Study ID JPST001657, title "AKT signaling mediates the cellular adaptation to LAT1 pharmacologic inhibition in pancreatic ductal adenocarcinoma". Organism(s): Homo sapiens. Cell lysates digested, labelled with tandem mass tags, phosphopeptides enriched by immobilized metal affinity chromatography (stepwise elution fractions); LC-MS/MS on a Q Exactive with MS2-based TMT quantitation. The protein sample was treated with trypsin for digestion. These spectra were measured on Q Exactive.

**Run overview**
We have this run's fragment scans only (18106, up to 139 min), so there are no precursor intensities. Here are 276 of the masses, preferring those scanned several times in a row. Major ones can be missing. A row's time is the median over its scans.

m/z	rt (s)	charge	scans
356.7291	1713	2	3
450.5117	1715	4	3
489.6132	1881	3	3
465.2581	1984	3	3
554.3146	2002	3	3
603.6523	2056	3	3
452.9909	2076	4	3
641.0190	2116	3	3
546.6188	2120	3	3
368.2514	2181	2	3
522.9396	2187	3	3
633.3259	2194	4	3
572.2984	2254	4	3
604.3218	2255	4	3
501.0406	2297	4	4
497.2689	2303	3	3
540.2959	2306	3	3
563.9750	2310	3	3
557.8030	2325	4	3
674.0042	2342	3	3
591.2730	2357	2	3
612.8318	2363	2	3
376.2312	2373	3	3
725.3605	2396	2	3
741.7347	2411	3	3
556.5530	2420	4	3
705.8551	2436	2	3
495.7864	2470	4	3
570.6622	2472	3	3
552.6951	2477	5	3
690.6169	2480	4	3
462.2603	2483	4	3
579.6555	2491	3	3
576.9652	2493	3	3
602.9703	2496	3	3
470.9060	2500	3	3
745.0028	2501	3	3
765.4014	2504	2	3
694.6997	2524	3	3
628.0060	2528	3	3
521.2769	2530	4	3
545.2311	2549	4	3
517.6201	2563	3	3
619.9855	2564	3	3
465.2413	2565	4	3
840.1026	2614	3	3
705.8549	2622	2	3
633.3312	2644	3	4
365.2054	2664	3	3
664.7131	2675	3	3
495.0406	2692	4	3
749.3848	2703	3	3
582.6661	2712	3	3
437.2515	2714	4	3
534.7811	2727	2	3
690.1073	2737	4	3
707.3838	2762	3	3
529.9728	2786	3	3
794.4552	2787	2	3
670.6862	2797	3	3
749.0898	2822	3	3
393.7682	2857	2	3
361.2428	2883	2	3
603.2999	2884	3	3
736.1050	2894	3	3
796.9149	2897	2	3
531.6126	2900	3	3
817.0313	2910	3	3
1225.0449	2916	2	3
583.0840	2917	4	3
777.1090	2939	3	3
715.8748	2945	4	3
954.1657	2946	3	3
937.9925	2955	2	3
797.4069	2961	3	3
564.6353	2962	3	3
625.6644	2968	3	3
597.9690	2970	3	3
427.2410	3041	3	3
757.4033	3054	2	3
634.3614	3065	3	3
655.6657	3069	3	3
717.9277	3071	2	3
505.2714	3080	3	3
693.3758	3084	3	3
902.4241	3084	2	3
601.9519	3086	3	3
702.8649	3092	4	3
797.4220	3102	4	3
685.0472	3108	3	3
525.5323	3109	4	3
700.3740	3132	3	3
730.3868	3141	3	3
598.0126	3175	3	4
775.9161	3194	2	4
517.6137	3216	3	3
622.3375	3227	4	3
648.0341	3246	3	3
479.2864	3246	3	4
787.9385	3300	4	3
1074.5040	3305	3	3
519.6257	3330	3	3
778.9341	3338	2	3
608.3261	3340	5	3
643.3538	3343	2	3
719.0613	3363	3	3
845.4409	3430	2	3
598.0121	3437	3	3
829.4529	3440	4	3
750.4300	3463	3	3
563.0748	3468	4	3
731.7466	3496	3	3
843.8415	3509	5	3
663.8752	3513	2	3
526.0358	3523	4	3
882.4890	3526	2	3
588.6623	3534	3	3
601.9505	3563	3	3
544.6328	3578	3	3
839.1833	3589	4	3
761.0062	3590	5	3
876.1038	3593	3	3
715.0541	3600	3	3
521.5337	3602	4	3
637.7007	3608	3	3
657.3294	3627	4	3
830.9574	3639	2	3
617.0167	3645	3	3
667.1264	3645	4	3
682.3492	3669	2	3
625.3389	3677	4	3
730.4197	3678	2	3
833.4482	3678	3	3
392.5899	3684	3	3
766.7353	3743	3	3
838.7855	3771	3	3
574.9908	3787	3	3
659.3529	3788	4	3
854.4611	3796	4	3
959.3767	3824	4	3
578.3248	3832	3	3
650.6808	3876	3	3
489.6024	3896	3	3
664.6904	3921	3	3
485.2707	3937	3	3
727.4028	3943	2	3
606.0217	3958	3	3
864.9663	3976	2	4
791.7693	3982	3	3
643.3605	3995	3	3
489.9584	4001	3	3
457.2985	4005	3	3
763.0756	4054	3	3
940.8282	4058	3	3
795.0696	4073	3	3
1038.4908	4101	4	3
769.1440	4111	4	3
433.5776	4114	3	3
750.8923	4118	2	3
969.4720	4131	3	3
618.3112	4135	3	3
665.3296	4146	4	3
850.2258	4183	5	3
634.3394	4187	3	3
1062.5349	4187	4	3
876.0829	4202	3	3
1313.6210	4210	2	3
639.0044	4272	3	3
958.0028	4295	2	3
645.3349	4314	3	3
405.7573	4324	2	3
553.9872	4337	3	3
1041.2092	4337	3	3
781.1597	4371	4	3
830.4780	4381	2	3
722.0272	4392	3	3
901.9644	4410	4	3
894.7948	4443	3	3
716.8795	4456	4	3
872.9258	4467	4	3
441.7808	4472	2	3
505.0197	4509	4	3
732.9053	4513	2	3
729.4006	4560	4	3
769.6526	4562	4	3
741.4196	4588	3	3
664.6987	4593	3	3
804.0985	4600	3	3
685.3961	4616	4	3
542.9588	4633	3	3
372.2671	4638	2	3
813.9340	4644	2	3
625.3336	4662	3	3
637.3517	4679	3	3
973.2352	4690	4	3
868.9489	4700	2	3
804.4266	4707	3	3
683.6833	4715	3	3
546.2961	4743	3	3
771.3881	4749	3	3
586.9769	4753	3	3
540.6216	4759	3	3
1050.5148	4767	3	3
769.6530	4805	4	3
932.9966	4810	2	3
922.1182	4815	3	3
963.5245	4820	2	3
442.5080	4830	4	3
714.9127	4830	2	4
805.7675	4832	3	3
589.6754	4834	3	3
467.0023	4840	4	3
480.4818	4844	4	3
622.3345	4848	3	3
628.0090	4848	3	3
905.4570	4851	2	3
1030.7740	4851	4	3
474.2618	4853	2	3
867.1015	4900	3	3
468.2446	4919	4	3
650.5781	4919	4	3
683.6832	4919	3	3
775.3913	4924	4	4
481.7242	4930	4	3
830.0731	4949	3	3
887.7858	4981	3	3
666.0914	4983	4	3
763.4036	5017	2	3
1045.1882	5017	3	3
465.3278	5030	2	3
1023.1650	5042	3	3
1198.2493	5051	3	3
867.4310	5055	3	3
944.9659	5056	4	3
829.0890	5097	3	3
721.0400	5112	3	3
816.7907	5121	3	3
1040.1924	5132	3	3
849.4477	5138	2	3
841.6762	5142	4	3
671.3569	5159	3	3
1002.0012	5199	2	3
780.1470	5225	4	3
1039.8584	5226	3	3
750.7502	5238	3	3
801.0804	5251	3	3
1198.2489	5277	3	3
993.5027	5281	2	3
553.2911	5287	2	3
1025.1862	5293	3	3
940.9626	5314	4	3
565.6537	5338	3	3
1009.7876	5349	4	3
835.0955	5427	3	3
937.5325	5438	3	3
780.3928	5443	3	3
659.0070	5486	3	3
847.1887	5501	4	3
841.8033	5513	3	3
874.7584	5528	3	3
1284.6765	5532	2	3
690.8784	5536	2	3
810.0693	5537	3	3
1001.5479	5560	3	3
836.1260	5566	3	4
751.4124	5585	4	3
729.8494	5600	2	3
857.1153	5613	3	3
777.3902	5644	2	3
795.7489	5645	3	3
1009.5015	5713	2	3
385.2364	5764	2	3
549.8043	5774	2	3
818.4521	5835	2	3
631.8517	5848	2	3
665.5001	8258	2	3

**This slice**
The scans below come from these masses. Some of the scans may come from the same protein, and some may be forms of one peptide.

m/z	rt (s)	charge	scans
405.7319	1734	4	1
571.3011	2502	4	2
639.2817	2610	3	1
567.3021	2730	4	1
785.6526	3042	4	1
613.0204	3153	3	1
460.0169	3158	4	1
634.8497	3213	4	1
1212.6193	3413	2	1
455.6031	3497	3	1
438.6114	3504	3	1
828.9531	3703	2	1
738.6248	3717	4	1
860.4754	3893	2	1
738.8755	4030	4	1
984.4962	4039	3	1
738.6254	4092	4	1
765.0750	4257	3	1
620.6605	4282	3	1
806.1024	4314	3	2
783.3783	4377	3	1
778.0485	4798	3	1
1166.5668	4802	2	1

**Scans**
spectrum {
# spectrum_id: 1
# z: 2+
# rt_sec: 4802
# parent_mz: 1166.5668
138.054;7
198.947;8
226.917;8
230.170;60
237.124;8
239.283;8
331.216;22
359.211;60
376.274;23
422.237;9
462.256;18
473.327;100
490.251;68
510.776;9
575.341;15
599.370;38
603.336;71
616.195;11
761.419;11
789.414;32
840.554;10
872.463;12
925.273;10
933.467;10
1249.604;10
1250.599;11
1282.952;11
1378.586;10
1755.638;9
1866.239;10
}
Possible sequences:
  [TMT6plex]-EMLWGSSTQLASDGS[Phospho]PK[TMT6plex] (secure)
Source protein: Dedicator of cytokinesis protein 11 (DOCK11, Q5JSL3)
Peak labels:
473.327,y2
603.336,b3
490.251,b2
230.170,intact tag
359.211,b1
599.370,y4-98
789.414,b4
376.274,y1
331.216,a1
462.256,a2
575.341,a3
872.463,y7-98
1250.599,b9 isotope
761.419,a4
1249.604,b9
933.467,b6

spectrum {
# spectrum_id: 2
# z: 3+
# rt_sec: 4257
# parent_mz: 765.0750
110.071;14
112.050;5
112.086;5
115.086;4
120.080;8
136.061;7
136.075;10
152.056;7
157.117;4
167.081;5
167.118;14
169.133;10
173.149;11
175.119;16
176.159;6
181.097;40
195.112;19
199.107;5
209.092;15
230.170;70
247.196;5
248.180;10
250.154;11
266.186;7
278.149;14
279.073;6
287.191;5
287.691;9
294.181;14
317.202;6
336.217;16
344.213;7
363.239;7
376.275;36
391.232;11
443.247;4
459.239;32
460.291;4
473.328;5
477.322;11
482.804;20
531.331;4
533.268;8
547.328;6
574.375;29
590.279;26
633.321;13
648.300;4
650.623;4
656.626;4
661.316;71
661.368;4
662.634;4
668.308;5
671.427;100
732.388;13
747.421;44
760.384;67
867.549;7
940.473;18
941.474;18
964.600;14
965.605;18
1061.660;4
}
Possible sequences:
  [TMT6plex]-NDMAVPT[Phospho]PPPPPVPPTK[TMT6plex] (secure)
Source protein: Mediator of RNA polymerase II transcription subunit 15 (MED15, Q96RN5)
Peak labels:
671.427,y4
661.316,b4
230.170,intact tag
760.384,b5
181.097,int PT-18
376.275,y1
459.239,b2
574.375,y3
590.279,b3
482.804,y7^2+
195.112,int PP
941.474,b7-98 isotope
940.473,b7-98
336.217,y4^2+
167.118,int PP-28
294.181,int PPV
964.600,y7
633.321,a4
732.388,a5
477.322,y2
391.232,int PPPV
287.691,y3^2+
344.213,b1
867.549,y6
279.073,int PT[Phospho]
199.107,int PT
531.331,y8^2+
1061.660,y8

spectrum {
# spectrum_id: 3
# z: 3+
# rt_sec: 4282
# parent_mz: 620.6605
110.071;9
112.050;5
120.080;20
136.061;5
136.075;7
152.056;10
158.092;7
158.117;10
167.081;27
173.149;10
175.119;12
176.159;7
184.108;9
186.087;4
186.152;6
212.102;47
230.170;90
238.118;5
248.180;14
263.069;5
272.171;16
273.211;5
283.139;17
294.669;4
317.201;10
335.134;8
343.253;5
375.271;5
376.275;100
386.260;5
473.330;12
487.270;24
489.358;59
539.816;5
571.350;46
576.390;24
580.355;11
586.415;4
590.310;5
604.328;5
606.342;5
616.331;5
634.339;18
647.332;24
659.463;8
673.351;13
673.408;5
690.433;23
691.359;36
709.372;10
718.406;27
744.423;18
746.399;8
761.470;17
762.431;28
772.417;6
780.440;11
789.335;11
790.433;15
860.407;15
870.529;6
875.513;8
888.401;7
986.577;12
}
Possible sequences:
  [TMT6plex]-STS[Phospho]FGVPNANSIK[TMT6plex] (uncertain)
  [TMT6plex]-ST[Phospho]SFGVPNANSIK[TMT6plex] (uncertain)
The peaks do not settle the modification site.
Source protein: Smoothelin (SMTN, P53814)
Peak labels, assuming the first:
376.275,y1
230.170,intact tag
489.358,y2
691.359,b5-98
487.270,b3-98
576.390,y3
690.433,y4
120.080,F immonium
634.339,b4-98
283.139,int PNA
761.470,y5
860.407,a6
790.433,b6-98
789.335,b5
317.201,b1
875.513,y6
888.401,b6
673.408,y4-17

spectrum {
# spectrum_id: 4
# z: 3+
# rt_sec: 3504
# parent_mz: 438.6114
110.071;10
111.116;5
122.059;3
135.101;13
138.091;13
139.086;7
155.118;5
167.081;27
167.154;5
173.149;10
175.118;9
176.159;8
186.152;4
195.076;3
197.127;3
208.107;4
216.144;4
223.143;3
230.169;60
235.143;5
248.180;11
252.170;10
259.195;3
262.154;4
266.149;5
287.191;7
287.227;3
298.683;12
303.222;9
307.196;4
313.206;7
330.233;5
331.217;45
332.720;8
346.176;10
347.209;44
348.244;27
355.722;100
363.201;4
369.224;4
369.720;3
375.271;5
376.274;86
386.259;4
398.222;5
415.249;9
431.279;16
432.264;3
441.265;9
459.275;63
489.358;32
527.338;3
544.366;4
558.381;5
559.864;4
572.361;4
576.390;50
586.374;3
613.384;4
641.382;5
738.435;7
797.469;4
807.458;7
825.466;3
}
Possible sequences:
  [TMT6plex]-QAALPDLK[TMT6plex] (outside chance)
Source protein: Dual oxidase maturation factor 2 (DUOXA2, Q1HG44), if the peptide is right
Peak labels:
376.274,y1
230.169,intact tag
489.358,y2
807.458,b6-18
330.233,a1
797.469,a6
613.384,b4
586.374,y3-18
825.466,b6

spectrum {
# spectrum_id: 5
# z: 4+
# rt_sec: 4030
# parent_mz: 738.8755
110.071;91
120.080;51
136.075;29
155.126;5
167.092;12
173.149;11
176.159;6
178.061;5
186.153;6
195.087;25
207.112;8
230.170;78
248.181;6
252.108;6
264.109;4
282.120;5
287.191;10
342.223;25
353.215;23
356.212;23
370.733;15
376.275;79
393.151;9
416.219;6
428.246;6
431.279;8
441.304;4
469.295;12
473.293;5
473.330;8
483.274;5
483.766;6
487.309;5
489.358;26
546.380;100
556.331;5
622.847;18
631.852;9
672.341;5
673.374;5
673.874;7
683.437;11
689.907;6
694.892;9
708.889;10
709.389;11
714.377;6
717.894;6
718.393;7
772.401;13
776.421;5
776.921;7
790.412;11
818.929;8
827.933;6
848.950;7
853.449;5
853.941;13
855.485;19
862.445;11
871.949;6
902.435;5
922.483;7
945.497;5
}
Possible sequences:
  [TMT6plex]-GSLSTDK[TMT6plex]DT[Phospho]AYGSFQN[Deamidated]GHGIK[TMT6plex] at M+1 (probable)
Source protein: Dedicator of cytokinesis protein 11 (DOCK11, Q5JSL3)
Peak labels:
546.380,y3
110.071,H immonium
376.275,y1
230.170,intact tag
120.080,F immonium
136.075,Y immonium
489.358,y2
342.223,y4^2+
195.087,int GH
356.212,b2-18
855.485,y6
622.847,b8-18^2+
370.733,y5^2+
772.401,b6-18
469.295,b3-18
167.092,int GH-28
683.437,y4
790.412,b6
709.389,b10-98^2+ isotope
862.445,b13-98^2+
287.191,b1
708.889,b10-98^2+
631.852,b8^2+
818.929,b12-98^2+
673.874,b9-98^2+ isotope
428.246,y6^2+
252.108,int GHG
483.766,y7-17^2+
556.331,b4-18
902.435,b13-18^2+
473.293,int DK[TMT6plex]
673.374,b9-98^2+
487.309,b3

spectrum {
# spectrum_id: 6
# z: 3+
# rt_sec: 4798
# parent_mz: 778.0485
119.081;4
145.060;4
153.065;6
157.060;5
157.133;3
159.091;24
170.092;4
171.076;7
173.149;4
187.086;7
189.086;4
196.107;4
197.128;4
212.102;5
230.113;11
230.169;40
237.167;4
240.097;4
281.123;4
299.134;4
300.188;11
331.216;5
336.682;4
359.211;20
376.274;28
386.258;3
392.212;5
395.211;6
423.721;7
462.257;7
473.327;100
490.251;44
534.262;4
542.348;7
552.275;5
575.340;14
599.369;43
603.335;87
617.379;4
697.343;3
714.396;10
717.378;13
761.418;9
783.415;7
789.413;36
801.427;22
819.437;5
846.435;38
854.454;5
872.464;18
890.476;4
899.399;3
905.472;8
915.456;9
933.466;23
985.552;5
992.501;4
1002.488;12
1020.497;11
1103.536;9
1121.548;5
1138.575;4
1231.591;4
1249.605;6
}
The same neutral mass as scan 1, in a different charge state and at about the same time. Shared peaks include scan 1's b1, b2, b3, b4, b6, b9, y1 and y2.
Possible sequences:
  [TMT6plex]-EMLWGSSTQLASDGS[Phospho]PK[TMT6plex] (secure)
Source protein: Dedicator of cytokinesis protein 11 (DOCK11, Q5JSL3)
Peak labels:
473.327,y2
603.335,b3
490.251,b2
599.369,y4-98
230.169,intact tag
846.435,b5
789.413,b4
376.274,y1
159.091,W immonium
933.466,b6
801.427,y6-98
359.211,b1
872.464,y7-98
575.340,a3
1002.488,b7-18
300.188,y4-98^2+
1020.497,b7
230.113,int TQ
714.396,y5-98
761.418,a4
1103.536,b8-18
915.456,b6-18
905.472,a6
462.257,a2
542.348,y3-98
171.076,int ST-18
1249.605,b9
985.552,y8-98
212.102,int TQ-18
331.216,a1
1121.548,b8
189.086,int ST
992.501,a7
145.060,int GS
1231.591,b9-18
237.167,y2^2+
899.399,y6
697.343,y4

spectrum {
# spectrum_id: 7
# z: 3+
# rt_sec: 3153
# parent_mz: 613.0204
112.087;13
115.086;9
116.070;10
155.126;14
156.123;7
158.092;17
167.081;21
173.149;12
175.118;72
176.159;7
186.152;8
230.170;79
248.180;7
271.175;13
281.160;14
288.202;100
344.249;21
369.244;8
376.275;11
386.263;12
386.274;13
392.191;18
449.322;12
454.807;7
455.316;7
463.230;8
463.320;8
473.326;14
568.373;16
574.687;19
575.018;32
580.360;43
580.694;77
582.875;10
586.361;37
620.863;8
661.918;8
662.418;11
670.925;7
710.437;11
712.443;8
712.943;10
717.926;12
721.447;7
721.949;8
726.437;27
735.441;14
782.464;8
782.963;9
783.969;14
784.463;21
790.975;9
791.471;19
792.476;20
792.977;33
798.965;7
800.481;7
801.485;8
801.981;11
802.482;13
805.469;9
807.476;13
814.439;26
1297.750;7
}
Possible sequences:
  [TMT6plex]-RLS[Phospho]K[TMT6plex]PGTAAELR (secure)
Source protein: Dedicator of cytokinesis protein 11 (DOCK11, Q5JSL3)
Peak labels:
288.202,y2
230.170,intact tag
580.694,prec-98^3+ isotope
175.118,y1
580.360,prec-98^3+
726.437,b10-98^2+
814.439,y8
158.092,y1-17
568.373,b3-98
112.087,R-17 immonium
386.274,b1
271.175,y2-17
662.418,b9-98^2+ isotope
463.320,b4-98^2+
661.918,b9-98^2+
620.863,y10-98^2+

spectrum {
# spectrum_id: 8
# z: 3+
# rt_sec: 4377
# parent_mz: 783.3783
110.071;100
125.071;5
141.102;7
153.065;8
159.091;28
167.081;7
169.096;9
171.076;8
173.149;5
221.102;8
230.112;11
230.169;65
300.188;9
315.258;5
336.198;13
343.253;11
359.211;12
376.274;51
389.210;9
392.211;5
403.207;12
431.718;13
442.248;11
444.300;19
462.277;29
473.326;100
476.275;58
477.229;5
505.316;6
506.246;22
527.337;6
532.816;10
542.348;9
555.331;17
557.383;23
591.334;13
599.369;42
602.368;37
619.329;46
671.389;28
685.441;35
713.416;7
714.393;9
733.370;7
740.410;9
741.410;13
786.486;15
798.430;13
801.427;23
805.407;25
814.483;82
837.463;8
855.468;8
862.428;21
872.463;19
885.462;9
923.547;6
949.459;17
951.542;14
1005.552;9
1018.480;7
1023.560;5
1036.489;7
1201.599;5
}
Compared with scan 6, this peptide measures about 15.99 Da heavier. Recurring here: scan 6's b1, y1 and y2. Shifted by that mass: that scan's b2 to 506.246, b3 to 619.329, b4 to 805.407, b5 to 862.428, b6 to 949.459.
Possible sequences:
  [TMT6plex]-EM[Oxidation]LWGSSTQLASDGS[Phospho]PK[TMT6plex] (secure)
Source protein: Dedicator of cytokinesis protein 11 (DOCK11, Q5JSL3)
Peak labels:
473.326,y2
230.169,intact tag
376.274,y1
619.329,b3
599.369,y4-98
159.091,W immonium
805.407,b4
801.427,y6-98
506.246,b2
862.428,b5
872.463,y7-98
949.459,b6
555.331,b3-64
741.410,b4-64
591.334,a3
798.430,b5-64
359.211,b1
442.248,b2-64
300.188,y4-98^2+
885.462,b6-64
714.393,y5-98
542.348,y3-98
1018.480,b7-18
1036.489,b7
1201.599,b9-64

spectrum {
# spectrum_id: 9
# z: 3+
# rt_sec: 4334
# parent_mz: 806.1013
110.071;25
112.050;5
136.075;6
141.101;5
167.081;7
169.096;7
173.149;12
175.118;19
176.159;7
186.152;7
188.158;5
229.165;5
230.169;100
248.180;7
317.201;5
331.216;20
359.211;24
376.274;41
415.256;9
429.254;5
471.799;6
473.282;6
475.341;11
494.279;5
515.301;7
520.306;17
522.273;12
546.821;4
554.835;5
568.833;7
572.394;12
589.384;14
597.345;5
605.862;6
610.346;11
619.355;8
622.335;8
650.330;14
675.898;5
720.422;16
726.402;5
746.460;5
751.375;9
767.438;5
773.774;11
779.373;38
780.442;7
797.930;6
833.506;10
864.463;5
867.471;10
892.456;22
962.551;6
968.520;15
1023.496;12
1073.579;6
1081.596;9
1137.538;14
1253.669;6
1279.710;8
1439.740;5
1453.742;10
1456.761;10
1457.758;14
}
Possible sequences:
  [TMT6plex]-LREQTLS[Phospho]PTITSGLHNIAR (probable)
Source protein: Protein transport protein Sec31A (SEC31A, O94979)
Peak labels:
230.169,intact tag
110.071,H immonium
175.118,y1
520.306,b7-98^2+
968.520,y9
610.346,y5
867.471,y8
1081.596,y10
619.355,b9-98^2+
1279.710,y12
780.442,y7
568.833,b8-98^2+
473.282,y4
429.254,b5^2+
675.898,b10-98^2+

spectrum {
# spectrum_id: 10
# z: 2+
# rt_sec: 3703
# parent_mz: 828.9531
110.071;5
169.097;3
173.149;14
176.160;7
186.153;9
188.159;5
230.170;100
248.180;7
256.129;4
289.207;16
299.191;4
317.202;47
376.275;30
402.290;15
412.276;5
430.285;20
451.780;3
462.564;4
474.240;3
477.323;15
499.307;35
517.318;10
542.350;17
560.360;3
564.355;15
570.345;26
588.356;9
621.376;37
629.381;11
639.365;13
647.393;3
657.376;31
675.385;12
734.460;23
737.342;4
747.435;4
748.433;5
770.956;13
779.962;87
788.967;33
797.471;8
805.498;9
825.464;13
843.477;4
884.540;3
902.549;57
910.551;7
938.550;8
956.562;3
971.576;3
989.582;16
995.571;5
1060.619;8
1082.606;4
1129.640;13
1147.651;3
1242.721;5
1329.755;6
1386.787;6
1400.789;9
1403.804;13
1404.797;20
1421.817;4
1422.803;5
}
Possible sequences:
  [TMT6plex]-SLS[Phospho]ASPALGSTK[TMT6plex] (probable)
  [TMT6plex]-SLSAS[Phospho]PALGSTK[TMT6plex] (outside chance)
The peaks do not settle the modification site.
Source protein: NAD kinase (NADK, O95544)
Peak labels, assuming the first:
230.170,intact tag
779.962,prec-98^2+
902.549,y7
317.202,b1
621.376,y4
499.307,b3-98
657.376,b5-98
376.275,y1
570.345,b4-98
734.460,y5
430.285,b2
989.582,y8
289.207,a1
402.290,a2
477.323,y2
564.355,y3
825.464,b7-98
1129.640,y10-98
805.498,y6
938.550,b8-98
1060.619,y9
1242.721,y11-98
995.571,b9-98
412.276,b2-18
737.342,b5-18
256.129,int ASP
1082.606,b10-98
451.780,y7^2+
884.540,y7-18
971.576,y8-18
169.097,int PA

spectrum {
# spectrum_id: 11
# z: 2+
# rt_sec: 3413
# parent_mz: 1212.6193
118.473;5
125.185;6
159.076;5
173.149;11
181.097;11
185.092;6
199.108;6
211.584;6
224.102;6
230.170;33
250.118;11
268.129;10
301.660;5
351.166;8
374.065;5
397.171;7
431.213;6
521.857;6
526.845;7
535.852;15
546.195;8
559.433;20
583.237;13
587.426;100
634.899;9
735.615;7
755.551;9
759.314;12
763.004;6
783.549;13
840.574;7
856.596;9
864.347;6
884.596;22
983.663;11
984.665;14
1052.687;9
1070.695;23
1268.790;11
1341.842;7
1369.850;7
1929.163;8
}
Possible sequences:
  [TMT6plex]-K[TMT6plex]PVTVSPTTPTS[Phospho]PTEGEAS (favoured)
  [TMT6plex]-K[TMT6plex]PVTVSPTTPTSPT[Phospho]EGEAS (outside chance)
  [TMT6plex]-K[TMT6plex]PVTVSPTTPTSPTEGEAS[Phospho] (outside chance)
The peaks do not settle the modification site.
Source protein: Cytoplasmic dynein 1 light intermediate chain 1 (DYNC1LI1, Q9Y6G9)
Peak labels, assuming the first:
587.426,b1
230.170,intact tag
1070.695,b6
884.596,b4
559.433,a1
783.549,b3
759.314,y8-98
1268.790,b8
983.663,b5
181.097,int PT-18
755.551,a3
1052.687,b6-18
856.596,a4
1341.842,a9
1369.850,b9
185.092,int SP
199.108,int PT
159.076,y2-18

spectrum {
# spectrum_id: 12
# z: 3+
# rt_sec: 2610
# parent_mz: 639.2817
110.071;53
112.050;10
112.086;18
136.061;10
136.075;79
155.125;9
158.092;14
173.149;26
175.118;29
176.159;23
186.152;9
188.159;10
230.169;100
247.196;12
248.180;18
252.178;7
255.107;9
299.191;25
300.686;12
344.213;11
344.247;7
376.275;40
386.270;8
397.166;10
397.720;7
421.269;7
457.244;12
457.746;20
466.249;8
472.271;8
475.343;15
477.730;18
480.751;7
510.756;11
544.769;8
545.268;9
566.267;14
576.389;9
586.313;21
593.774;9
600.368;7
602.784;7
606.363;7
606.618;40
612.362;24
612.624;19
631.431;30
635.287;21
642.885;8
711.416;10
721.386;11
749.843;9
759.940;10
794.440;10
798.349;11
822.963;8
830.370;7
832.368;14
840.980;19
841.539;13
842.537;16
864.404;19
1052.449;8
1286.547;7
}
Possible sequences:
  [TMT6plex]-NQGGYDRYS[Phospho]GGNYR (secure)
Source protein: RNA-binding protein 3 (RBM3, P98179)
Peak labels:
230.169,intact tag
136.075,Y immonium
606.618,prec-98^3+
175.118,y1
635.287,y6-98
586.313,b4
864.404,b6
477.730,y8-98^2+
112.086,R-17 immonium
158.092,y1-17
566.267,y5
510.756,b7^2+
344.213,b1
798.349,y7-98
472.271,b2

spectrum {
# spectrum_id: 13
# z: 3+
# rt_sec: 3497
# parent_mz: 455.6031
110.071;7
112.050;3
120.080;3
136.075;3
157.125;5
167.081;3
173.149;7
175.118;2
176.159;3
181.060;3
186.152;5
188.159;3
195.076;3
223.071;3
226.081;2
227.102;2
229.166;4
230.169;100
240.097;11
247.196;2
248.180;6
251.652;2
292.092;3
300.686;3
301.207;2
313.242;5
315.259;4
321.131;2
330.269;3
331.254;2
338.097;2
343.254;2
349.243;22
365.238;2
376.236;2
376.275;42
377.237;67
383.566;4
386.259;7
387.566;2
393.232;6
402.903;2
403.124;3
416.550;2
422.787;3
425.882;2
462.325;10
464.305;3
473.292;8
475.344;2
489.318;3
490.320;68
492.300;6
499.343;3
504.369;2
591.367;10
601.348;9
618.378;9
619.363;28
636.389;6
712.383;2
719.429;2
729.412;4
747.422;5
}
Possible sequences:
  [TMT6plex]-FLEQQNK[TMT6plex] (uncertain)
Peak labels:
230.169,intact tag
490.320,b2
377.237,b1
376.275,y1
619.363,b3
349.243,a1
462.325,a2
591.367,a3
601.348,b3-18
618.378,y3
473.292,y2-17
747.422,b4
729.412,b4-18
120.080,F immonium
719.429,a4

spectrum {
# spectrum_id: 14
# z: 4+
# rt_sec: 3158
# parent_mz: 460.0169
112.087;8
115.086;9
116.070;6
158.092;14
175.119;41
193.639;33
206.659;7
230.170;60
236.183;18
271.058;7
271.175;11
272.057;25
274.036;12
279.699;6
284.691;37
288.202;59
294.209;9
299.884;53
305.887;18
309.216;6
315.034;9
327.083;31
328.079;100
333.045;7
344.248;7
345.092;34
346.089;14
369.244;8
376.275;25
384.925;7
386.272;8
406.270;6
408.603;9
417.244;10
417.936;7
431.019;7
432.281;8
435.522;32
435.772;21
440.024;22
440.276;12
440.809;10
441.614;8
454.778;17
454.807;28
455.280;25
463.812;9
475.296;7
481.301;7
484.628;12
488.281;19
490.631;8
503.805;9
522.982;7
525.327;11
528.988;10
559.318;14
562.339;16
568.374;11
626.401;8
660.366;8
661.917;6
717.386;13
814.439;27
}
The same neutral mass as scan 7, in a different charge state and at about the same time. Shared peaks include that scan's b1, y1, y2 and y8.
Possible sequences:
  [TMT6plex]-RLS[Phospho]K[TMT6plex]PGTAAELR (secure)
Source protein: Dedicator of cytokinesis protein 11 (DOCK11, Q5JSL3)
Peak labels:
230.170,intact tag
288.202,y2
175.119,y1
284.691,b3-98^2+
193.639,b1^2+
435.522,prec-98^4+
814.439,y8
435.772,prec-98^4+ isotope
488.281,y4
158.092,y1-17
559.318,y5
717.386,y7
568.374,b3-98
271.175,y2-17
417.244,y3
660.366,y6
386.272,b1
112.087,R-17 immonium
626.401,b8-98^2+
661.917,b9-98^2+

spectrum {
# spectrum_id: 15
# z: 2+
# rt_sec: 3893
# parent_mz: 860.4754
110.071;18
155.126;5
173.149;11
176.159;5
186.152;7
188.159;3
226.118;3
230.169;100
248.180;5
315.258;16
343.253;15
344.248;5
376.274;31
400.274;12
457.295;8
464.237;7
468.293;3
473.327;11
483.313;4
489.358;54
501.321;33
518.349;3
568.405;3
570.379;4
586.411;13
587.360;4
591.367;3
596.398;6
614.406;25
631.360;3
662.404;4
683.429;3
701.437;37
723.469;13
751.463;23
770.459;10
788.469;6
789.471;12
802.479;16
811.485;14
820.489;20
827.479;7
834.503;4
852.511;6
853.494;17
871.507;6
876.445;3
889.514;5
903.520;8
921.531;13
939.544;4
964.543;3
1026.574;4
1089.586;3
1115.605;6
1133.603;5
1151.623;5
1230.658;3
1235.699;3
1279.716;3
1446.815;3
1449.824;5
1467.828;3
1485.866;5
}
Possible sequences:
  [TMT6plex]-IGTLHTS[Phospho]PDLK[TMT6plex] (probable)
Source protein: BLOC-2 complex member HPS5 (HPS5, Q9UPZ3)
Peak labels:
230.169,intact tag
489.358,y2
701.437,y4
501.321,b3
376.274,y1
614.406,b4
751.463,b5
110.071,H immonium
315.258,a1
343.253,b1
811.485,prec-98^2+
921.531,b7-98
723.469,a5
586.411,a4
400.274,b2
473.327,a3
770.459,y5-98
871.507,y6-98
852.511,b6
596.398,b4-18
1133.603,b9-98
483.313,b3-18
587.360,y3-17
834.503,b6-18
683.429,y4-18
1279.716,y10-98

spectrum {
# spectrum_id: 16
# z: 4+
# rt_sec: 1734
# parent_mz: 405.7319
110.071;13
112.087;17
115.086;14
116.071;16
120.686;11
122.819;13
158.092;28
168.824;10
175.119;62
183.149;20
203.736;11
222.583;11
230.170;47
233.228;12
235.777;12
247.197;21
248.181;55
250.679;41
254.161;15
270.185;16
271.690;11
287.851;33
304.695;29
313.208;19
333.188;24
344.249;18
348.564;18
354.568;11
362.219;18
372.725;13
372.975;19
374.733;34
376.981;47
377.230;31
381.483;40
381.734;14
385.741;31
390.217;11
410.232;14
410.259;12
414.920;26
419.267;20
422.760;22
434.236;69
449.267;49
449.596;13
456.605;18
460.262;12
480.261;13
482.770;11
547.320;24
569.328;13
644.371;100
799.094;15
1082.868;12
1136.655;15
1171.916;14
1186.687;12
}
Possible sequences:
  [TMT6plex]-RRT[Phospho]PRPLTSAR (secure)
Source protein: Ribosomal RNA processing protein 1 homolog A (RRP1, P56182)
Peak labels:
644.371,y6
434.236,y4
175.119,y1
449.267,y8^2+
230.170,intact tag
158.092,y1-17
547.320,y5
333.188,y3
313.208,b3-98^2+
112.087,R-17 immonium
1136.655,y10-98
480.261,b5-17^2+
1186.687,b7
271.690,b2^2+

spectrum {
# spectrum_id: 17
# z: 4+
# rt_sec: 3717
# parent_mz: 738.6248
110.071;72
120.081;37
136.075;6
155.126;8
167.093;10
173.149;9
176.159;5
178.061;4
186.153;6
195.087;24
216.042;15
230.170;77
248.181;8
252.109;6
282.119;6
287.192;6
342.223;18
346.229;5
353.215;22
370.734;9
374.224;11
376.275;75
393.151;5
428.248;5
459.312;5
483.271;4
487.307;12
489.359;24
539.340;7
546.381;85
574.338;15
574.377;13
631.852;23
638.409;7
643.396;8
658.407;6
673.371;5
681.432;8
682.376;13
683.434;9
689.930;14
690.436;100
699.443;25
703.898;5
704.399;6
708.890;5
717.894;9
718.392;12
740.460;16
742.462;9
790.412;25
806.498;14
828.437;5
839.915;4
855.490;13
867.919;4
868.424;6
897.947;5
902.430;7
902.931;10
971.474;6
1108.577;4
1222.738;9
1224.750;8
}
Possible sequences:
  [TMT6plex]-GSLSTDK[TMT6plex]DTAY[Phospho]GSFQN[Deamidated]GHGIK[TMT6plex] (probable)
Source protein: Dedicator of cytokinesis protein 11 (DOCK11, Q5JSL3)
Peak labels:
546.381,y3
230.170,intact tag
376.275,y1
110.071,H immonium
120.081,F immonium
790.412,b6
489.359,y2
195.087,int GH
631.852,b8^2+
342.223,y4^2+
740.460,y5
574.338,b4
216.042,Y(ph) immonium
682.376,b9^2+
855.490,y6
718.392,b10^2+ isotope
487.307,b3
374.224,b2
902.931,b13-17^2+
167.093,int GH-28
717.894,b10^2+
370.734,y5^2+
683.434,y4
902.430,b13-18^2+
136.075,Y immonium
252.109,int GHG
287.192,b1
868.424,b12^2+ isotope
459.312,a3
428.248,y6^2+
346.229,a2
708.890,b10-18^2+
673.371,b9-18^2+
867.919,b12^2+

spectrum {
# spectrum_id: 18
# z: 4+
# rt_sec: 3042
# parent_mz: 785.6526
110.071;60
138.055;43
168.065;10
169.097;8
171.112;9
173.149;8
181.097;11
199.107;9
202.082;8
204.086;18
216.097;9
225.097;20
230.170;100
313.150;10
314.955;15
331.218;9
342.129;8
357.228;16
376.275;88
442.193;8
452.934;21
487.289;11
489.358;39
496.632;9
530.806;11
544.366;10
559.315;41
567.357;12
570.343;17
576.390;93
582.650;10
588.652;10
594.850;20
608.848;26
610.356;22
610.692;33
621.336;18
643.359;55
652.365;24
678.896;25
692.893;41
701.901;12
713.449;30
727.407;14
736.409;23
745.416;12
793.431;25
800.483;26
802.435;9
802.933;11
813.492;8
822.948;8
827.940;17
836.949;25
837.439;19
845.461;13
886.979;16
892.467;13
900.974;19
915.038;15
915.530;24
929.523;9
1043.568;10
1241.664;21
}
Possible sequences:
  [TMT6plex]-AGK[TMT6plex]EESGVSVSNS[Phospho]QPTNESHSIK[TMT6plex] (uncertain)
  [TMT6plex]-AGK[TMT6plex]EESGVSVS[Phospho]NSQPTNESHSIK[TMT6plex] (outside chance)
  [TMT6plex]-AGK[TMT6plex]EESGVS[Phospho]VSNSQPTNESHSIK[TMT6plex] (outside chance)
The peaks do not settle the modification site.
Source protein: Equilibrative nucleoside transporter 1 (SLC29A1, Q99808)
Peak labels, assuming the first:
230.170,intact tag
576.390,y3
376.275,y1
110.071,H immonium
643.359,b9-18^2+
559.315,b7^2+
692.893,b10-18^2+
489.358,y2
713.449,y4
608.848,b8^2+
800.483,y5
793.431,b12-18^2+
836.949,b13-98^2+
652.365,b9^2+
736.409,b11-18^2+
1241.664,y9
225.097,int SH
900.974,b14-98^2+
621.336,y9^2+
357.228,y4^2+
745.416,b11^2+
701.901,b10^2+
802.933,b12^2+ isotope
181.097,int PT-18
487.289,b5^2+
530.806,b6^2+
313.150,int PTN
1043.568,y7
802.435,b12^2+
199.107,int PT
171.112,int PT-28
216.097,int TN
929.523,y6
202.082,int SN
442.193,int PTNE

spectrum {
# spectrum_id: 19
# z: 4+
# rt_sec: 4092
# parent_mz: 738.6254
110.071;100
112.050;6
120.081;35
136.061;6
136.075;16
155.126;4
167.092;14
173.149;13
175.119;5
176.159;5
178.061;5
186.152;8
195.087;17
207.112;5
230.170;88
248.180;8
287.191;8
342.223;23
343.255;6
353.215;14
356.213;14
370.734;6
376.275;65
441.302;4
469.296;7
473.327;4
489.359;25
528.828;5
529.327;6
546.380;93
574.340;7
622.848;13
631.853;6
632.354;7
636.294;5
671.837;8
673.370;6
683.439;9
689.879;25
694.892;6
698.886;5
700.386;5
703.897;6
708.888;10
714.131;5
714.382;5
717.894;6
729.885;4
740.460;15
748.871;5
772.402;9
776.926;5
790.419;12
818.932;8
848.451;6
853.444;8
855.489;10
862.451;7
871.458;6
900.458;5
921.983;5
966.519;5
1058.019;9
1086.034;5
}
Same precursor as scan 17, but 6 min later. A modification may sit on another residue here, which would move the fragments between the two sites. Recurring here: scan 17's y1, y2, y3, y4, y4^2+, y5, y5^2+ and y6.
Possible sequences:
  [TMT6plex]-GSLSTDK[TMT6plex]DT[Phospho]AYGSFQN[Deamidated]GHGIK[TMT6plex] (uncertain)
  [TMT6plex]-GS[Phospho]LSTDK[TMT6plex]DTAYGSFQNGHGIK[TMT6plex] at M+1 (outside chance)
Source protein: Dedicator of cytokinesis protein 11 (DOCK11, Q5JSL3)
Peak labels, assuming the first:
110.071,H immonium
546.380,y3
230.170,intact tag
376.275,y1
120.081,F immonium
489.359,y2
342.223,y4^2+
195.087,int GH
136.075,Y immonium
740.460,y5
167.092,int GH-28
356.213,b2-18
622.848,b8-18^2+
790.419,b6
708.888,b10-98^2+
855.489,y6
772.402,b6-18
683.439,y4
287.191,b1
818.932,b12-98^2+
862.451,b13-98^2+
469.296,b3-18
632.354,b8^2+ isotope
574.340,b4
631.853,b8^2+
370.734,y5^2+
673.370,b9-98^2+
1086.034,b17-98^2+
714.131,prec-98^4+
966.519,y7-17
714.382,prec-98^4+ isotope
748.871,b10-18^2+

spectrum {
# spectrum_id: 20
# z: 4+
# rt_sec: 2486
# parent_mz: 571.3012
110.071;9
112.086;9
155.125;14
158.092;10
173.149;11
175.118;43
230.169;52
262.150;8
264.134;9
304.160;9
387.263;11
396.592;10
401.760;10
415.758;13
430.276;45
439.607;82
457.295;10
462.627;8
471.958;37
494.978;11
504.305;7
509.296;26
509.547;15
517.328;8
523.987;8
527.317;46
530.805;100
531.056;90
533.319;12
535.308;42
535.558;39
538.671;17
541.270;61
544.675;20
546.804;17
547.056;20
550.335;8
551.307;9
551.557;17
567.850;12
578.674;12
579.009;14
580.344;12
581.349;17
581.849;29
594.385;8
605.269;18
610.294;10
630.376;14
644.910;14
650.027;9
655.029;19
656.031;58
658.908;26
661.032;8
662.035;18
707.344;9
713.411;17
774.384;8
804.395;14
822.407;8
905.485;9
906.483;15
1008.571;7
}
Possible sequences:
  [TMT6plex]-GK[TMT6plex]GEK[TMT6plex]EPPS[Phospho]PGM[Oxidation]ER (secure)
Source protein: Ribosomal RNA processing protein 1 homolog A (RRP1, P56182)
Peak labels:
439.607,b6^3+
541.270,y5-64
230.169,intact tag
175.118,y1
471.958,b7^3+
658.908,b6^2+
547.056,prec-98^4+ isotope
605.269,y5
546.804,prec-98^4+
415.758,b4^2+
158.092,y1-17
396.592,b5^3+
112.086,R-17 immonium
304.160,y2
594.385,b5^2+
504.305,b8^3+

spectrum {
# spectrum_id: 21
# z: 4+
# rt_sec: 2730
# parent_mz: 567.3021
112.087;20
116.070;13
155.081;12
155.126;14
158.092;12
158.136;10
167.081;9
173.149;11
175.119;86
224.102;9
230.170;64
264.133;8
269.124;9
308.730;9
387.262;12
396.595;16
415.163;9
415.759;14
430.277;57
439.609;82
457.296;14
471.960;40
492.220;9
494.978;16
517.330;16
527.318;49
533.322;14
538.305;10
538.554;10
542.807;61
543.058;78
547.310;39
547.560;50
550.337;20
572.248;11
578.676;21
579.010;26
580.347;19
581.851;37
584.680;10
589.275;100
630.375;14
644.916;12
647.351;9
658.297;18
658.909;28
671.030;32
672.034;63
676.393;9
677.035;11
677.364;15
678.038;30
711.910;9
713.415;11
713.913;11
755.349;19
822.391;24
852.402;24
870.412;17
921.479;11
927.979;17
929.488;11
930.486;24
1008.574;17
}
Against scan 20, this peptide measures about 16.00 Da lighter. Recurring here: that scan's b4^2+, b5^3+, b6^2+, b6^3+, b7^3+ and y1. Moved by the same mass: scan 20's y5 to 589.275.
Possible sequences:
  [TMT6plex]-GK[TMT6plex]GEK[TMT6plex]EPPS[Phospho]PGMER (secure)
Source protein: Ribosomal RNA processing protein 1 homolog A (RRP1, P56182)
Peak labels:
589.275,y5
175.119,y1
439.609,b6^3+
543.058,prec-98^4+ isotope
230.170,intact tag
542.807,prec-98^4+
471.960,b7^3+
658.909,b6^2+
852.402,y8-98
112.087,R-17 immonium
755.349,y7-98
658.297,y6-98
396.595,b5^3+
415.759,b4^2+
158.092,y1-17
572.248,y5-17
415.163,int PGME
492.220,y4

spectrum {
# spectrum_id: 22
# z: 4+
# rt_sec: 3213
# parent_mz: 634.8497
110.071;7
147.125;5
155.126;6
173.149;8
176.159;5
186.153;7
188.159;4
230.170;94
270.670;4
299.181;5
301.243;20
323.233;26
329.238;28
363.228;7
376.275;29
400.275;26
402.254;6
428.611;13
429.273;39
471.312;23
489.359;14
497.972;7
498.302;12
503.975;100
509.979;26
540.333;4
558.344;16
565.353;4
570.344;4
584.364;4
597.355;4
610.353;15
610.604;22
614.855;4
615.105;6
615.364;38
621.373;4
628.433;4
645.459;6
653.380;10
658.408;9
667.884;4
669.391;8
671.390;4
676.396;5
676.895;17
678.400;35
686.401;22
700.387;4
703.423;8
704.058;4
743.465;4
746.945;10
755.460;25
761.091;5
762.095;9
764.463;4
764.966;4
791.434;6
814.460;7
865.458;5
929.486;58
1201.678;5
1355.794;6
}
Possible sequences:
  [TMT6plex]-VAASGAQDPEK[TMT6plex]S[Phospho]PDRLK[TMT6plex] (secure)
Source protein: Centrosome and spindle pole-associated protein 1 (CSPP1, Q1MSJ5)
Peak labels:
230.170,intact tag
929.486,b8
429.273,y5^2+
615.364,b5
376.275,y1
329.238,b1
323.233,y3^2+
400.275,b2
755.460,y9-98^2+
471.312,b3
610.604,prec-98^4+ isotope
686.401,b6
301.243,a1
558.344,b4
610.353,prec-98^4+
489.359,y2
658.408,a6
814.460,b7
791.434,b12-98^2+
645.459,y3
540.333,b4-18
597.355,b5-18
628.433,y3-17
743.465,y4-17

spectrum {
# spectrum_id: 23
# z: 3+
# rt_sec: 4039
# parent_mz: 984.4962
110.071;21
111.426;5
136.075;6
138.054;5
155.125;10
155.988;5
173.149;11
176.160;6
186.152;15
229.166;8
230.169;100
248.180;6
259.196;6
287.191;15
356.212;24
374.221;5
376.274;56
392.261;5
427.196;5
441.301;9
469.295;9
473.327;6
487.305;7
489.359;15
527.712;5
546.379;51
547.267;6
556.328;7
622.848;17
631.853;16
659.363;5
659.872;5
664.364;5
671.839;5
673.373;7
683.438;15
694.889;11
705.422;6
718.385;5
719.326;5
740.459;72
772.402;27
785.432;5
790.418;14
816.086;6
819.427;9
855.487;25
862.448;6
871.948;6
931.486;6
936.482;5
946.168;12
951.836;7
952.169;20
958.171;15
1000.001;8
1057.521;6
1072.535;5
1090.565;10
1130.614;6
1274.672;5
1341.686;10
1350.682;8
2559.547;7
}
Same neutral mass as scan 17, in a different charge state, but 5 min later. A modification may sit on another residue here, which would move the fragments between the two sites. The peaks in common include that scan's b6, b8^2+, y1, y2, y3, y4, y5 and y6.
Possible sequences:
  [TMT6plex]-GSLSTDK[TMT6plex]DT[Phospho]AYGSFQN[Deamidated]GHGIK[TMT6plex] (probable)
Source protein: Dedicator of cytokinesis protein 11 (DOCK11, Q5JSL3)
Peak labels:
230.169,intact tag
740.459,y5
376.274,y1
546.379,y3
772.402,b6-18
855.487,y6
356.212,b2-18
110.071,H immonium
952.169,prec-98^3+ isotope
622.848,b8-18^2+
631.853,b8^2+
489.359,y2
683.438,y4
287.191,b1
790.418,b6
469.295,b3-18
1000.001,b15-98^2+
673.373,b9-98^2+
487.305,b3
556.328,b4-18
951.836,prec-98^3+
1057.521,b16-98^2+
1130.614,y8
862.448,b13-98^2+
259.196,a1
136.075,Y immonium
1072.535,y15-18^2+
1274.672,y10
374.221,b2

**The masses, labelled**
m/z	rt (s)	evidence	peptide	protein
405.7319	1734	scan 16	[TMT6plex]-RRT[Phospho]PRPLTSAR	RRP1
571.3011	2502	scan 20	[TMT6plex]-GK[TMT6plex]GEK[TMT6plex]EPPS[Phospho]PGM[Oxidation]ER	RRP1
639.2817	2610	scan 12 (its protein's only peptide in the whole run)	[TMT6plex]-NQGGYDRYS[Phospho]GGNYR	RBM3 (rests on one peptide)
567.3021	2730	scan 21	[TMT6plex]-GK[TMT6plex]GEK[TMT6plex]EPPS[Phospho]PGMER	RRP1
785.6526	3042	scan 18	[TMT6plex]-AGK[TMT6plex]EESGVSVSNS[Phospho]QPTNESHSIK[TMT6plex] (site uncertain)	SLC29A1
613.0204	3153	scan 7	[TMT6plex]-RLS[Phospho]K[TMT6plex]PGTAAELR	DOCK11
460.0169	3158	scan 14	[TMT6plex]-RLS[Phospho]K[TMT6plex]PGTAAELR	DOCK11
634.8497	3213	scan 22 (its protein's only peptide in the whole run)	[TMT6plex]-VAASGAQDPEK[TMT6plex]S[Phospho]PDRLK[TMT6plex]	CSPP1 (rests on one peptide)
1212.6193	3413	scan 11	[TMT6plex]-K[TMT6plex]PVTVSPTTPTS[Phospho]PTEGEAS (site uncertain)	DYNC1LI1
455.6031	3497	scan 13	[TMT6plex]-FLEQQNK[TMT6plex] (uncertain)	-
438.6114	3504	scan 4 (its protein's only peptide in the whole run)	[TMT6plex]-QAALPDLK[TMT6plex] (only a guess)	DUOXA2, if the peptide is right (rests on one peptide)
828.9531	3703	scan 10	[TMT6plex]-SLS[Phospho]ASPALGSTK[TMT6plex] (site uncertain)	NADK
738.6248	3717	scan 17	[TMT6plex]-GSLSTDK[TMT6plex]DTAY[Phospho]GSFQN[Deamidated]GHGIK[TMT6plex]	DOCK11
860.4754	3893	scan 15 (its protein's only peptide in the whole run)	[TMT6plex]-IGTLHTS[Phospho]PDLK[TMT6plex]	HPS5 (rests on one peptide)
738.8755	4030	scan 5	[TMT6plex]-GSLSTDK[TMT6plex]DT[Phospho]AYGSFQN[Deamidated]GHGIK[TMT6plex] at M+1	DOCK11
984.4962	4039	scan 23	[TMT6plex]-GSLSTDK[TMT6plex]DT[Phospho]AYGSFQN[Deamidated]GHGIK[TMT6plex]	DOCK11
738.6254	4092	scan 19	[TMT6plex]-GSLSTDK[TMT6plex]DT[Phospho]AYGSFQN[Deamidated]GHGIK[TMT6plex] (modification uncertain)	DOCK11
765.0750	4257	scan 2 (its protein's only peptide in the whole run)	[TMT6plex]-NDMAVPT[Phospho]PPPPPVPPTK[TMT6plex]	MED15 (rests on one peptide)
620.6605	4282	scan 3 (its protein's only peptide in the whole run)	[TMT6plex]-STS[Phospho]FGVPNANSIK[TMT6plex] (site uncertain)	SMTN (rests on one peptide)
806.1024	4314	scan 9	[TMT6plex]-LREQTLS[Phospho]PTITSGLHNIAR	SEC31A
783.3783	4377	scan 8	[TMT6plex]-EM[Oxidation]LWGSSTQLASDGS[Phospho]PK[TMT6plex]	DOCK11
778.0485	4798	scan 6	[TMT6plex]-EMLWGSSTQLASDGS[Phospho]PK[TMT6plex]	DOCK11
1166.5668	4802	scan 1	[TMT6plex]-EMLWGSSTQLASDGS[Phospho]PK[TMT6plex]	DOCK11

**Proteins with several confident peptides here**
- Scans 1, 5, 6, 7, 8, 14, 17, 19 and 23: 3 peptides of Dedicator of cytokinesis protein 11 (DOCK11, Q5JSL3). These scans cover residues 10-21, 426-442 and 1213-1233 of its 2073 residues.
- Scans 16, 20 and 21: 2 peptides of Ribosomal RNA processing protein 1 homolog A (RRP1, P56182). These scans cover residues 375-388 and 434-444 of its 461 residues.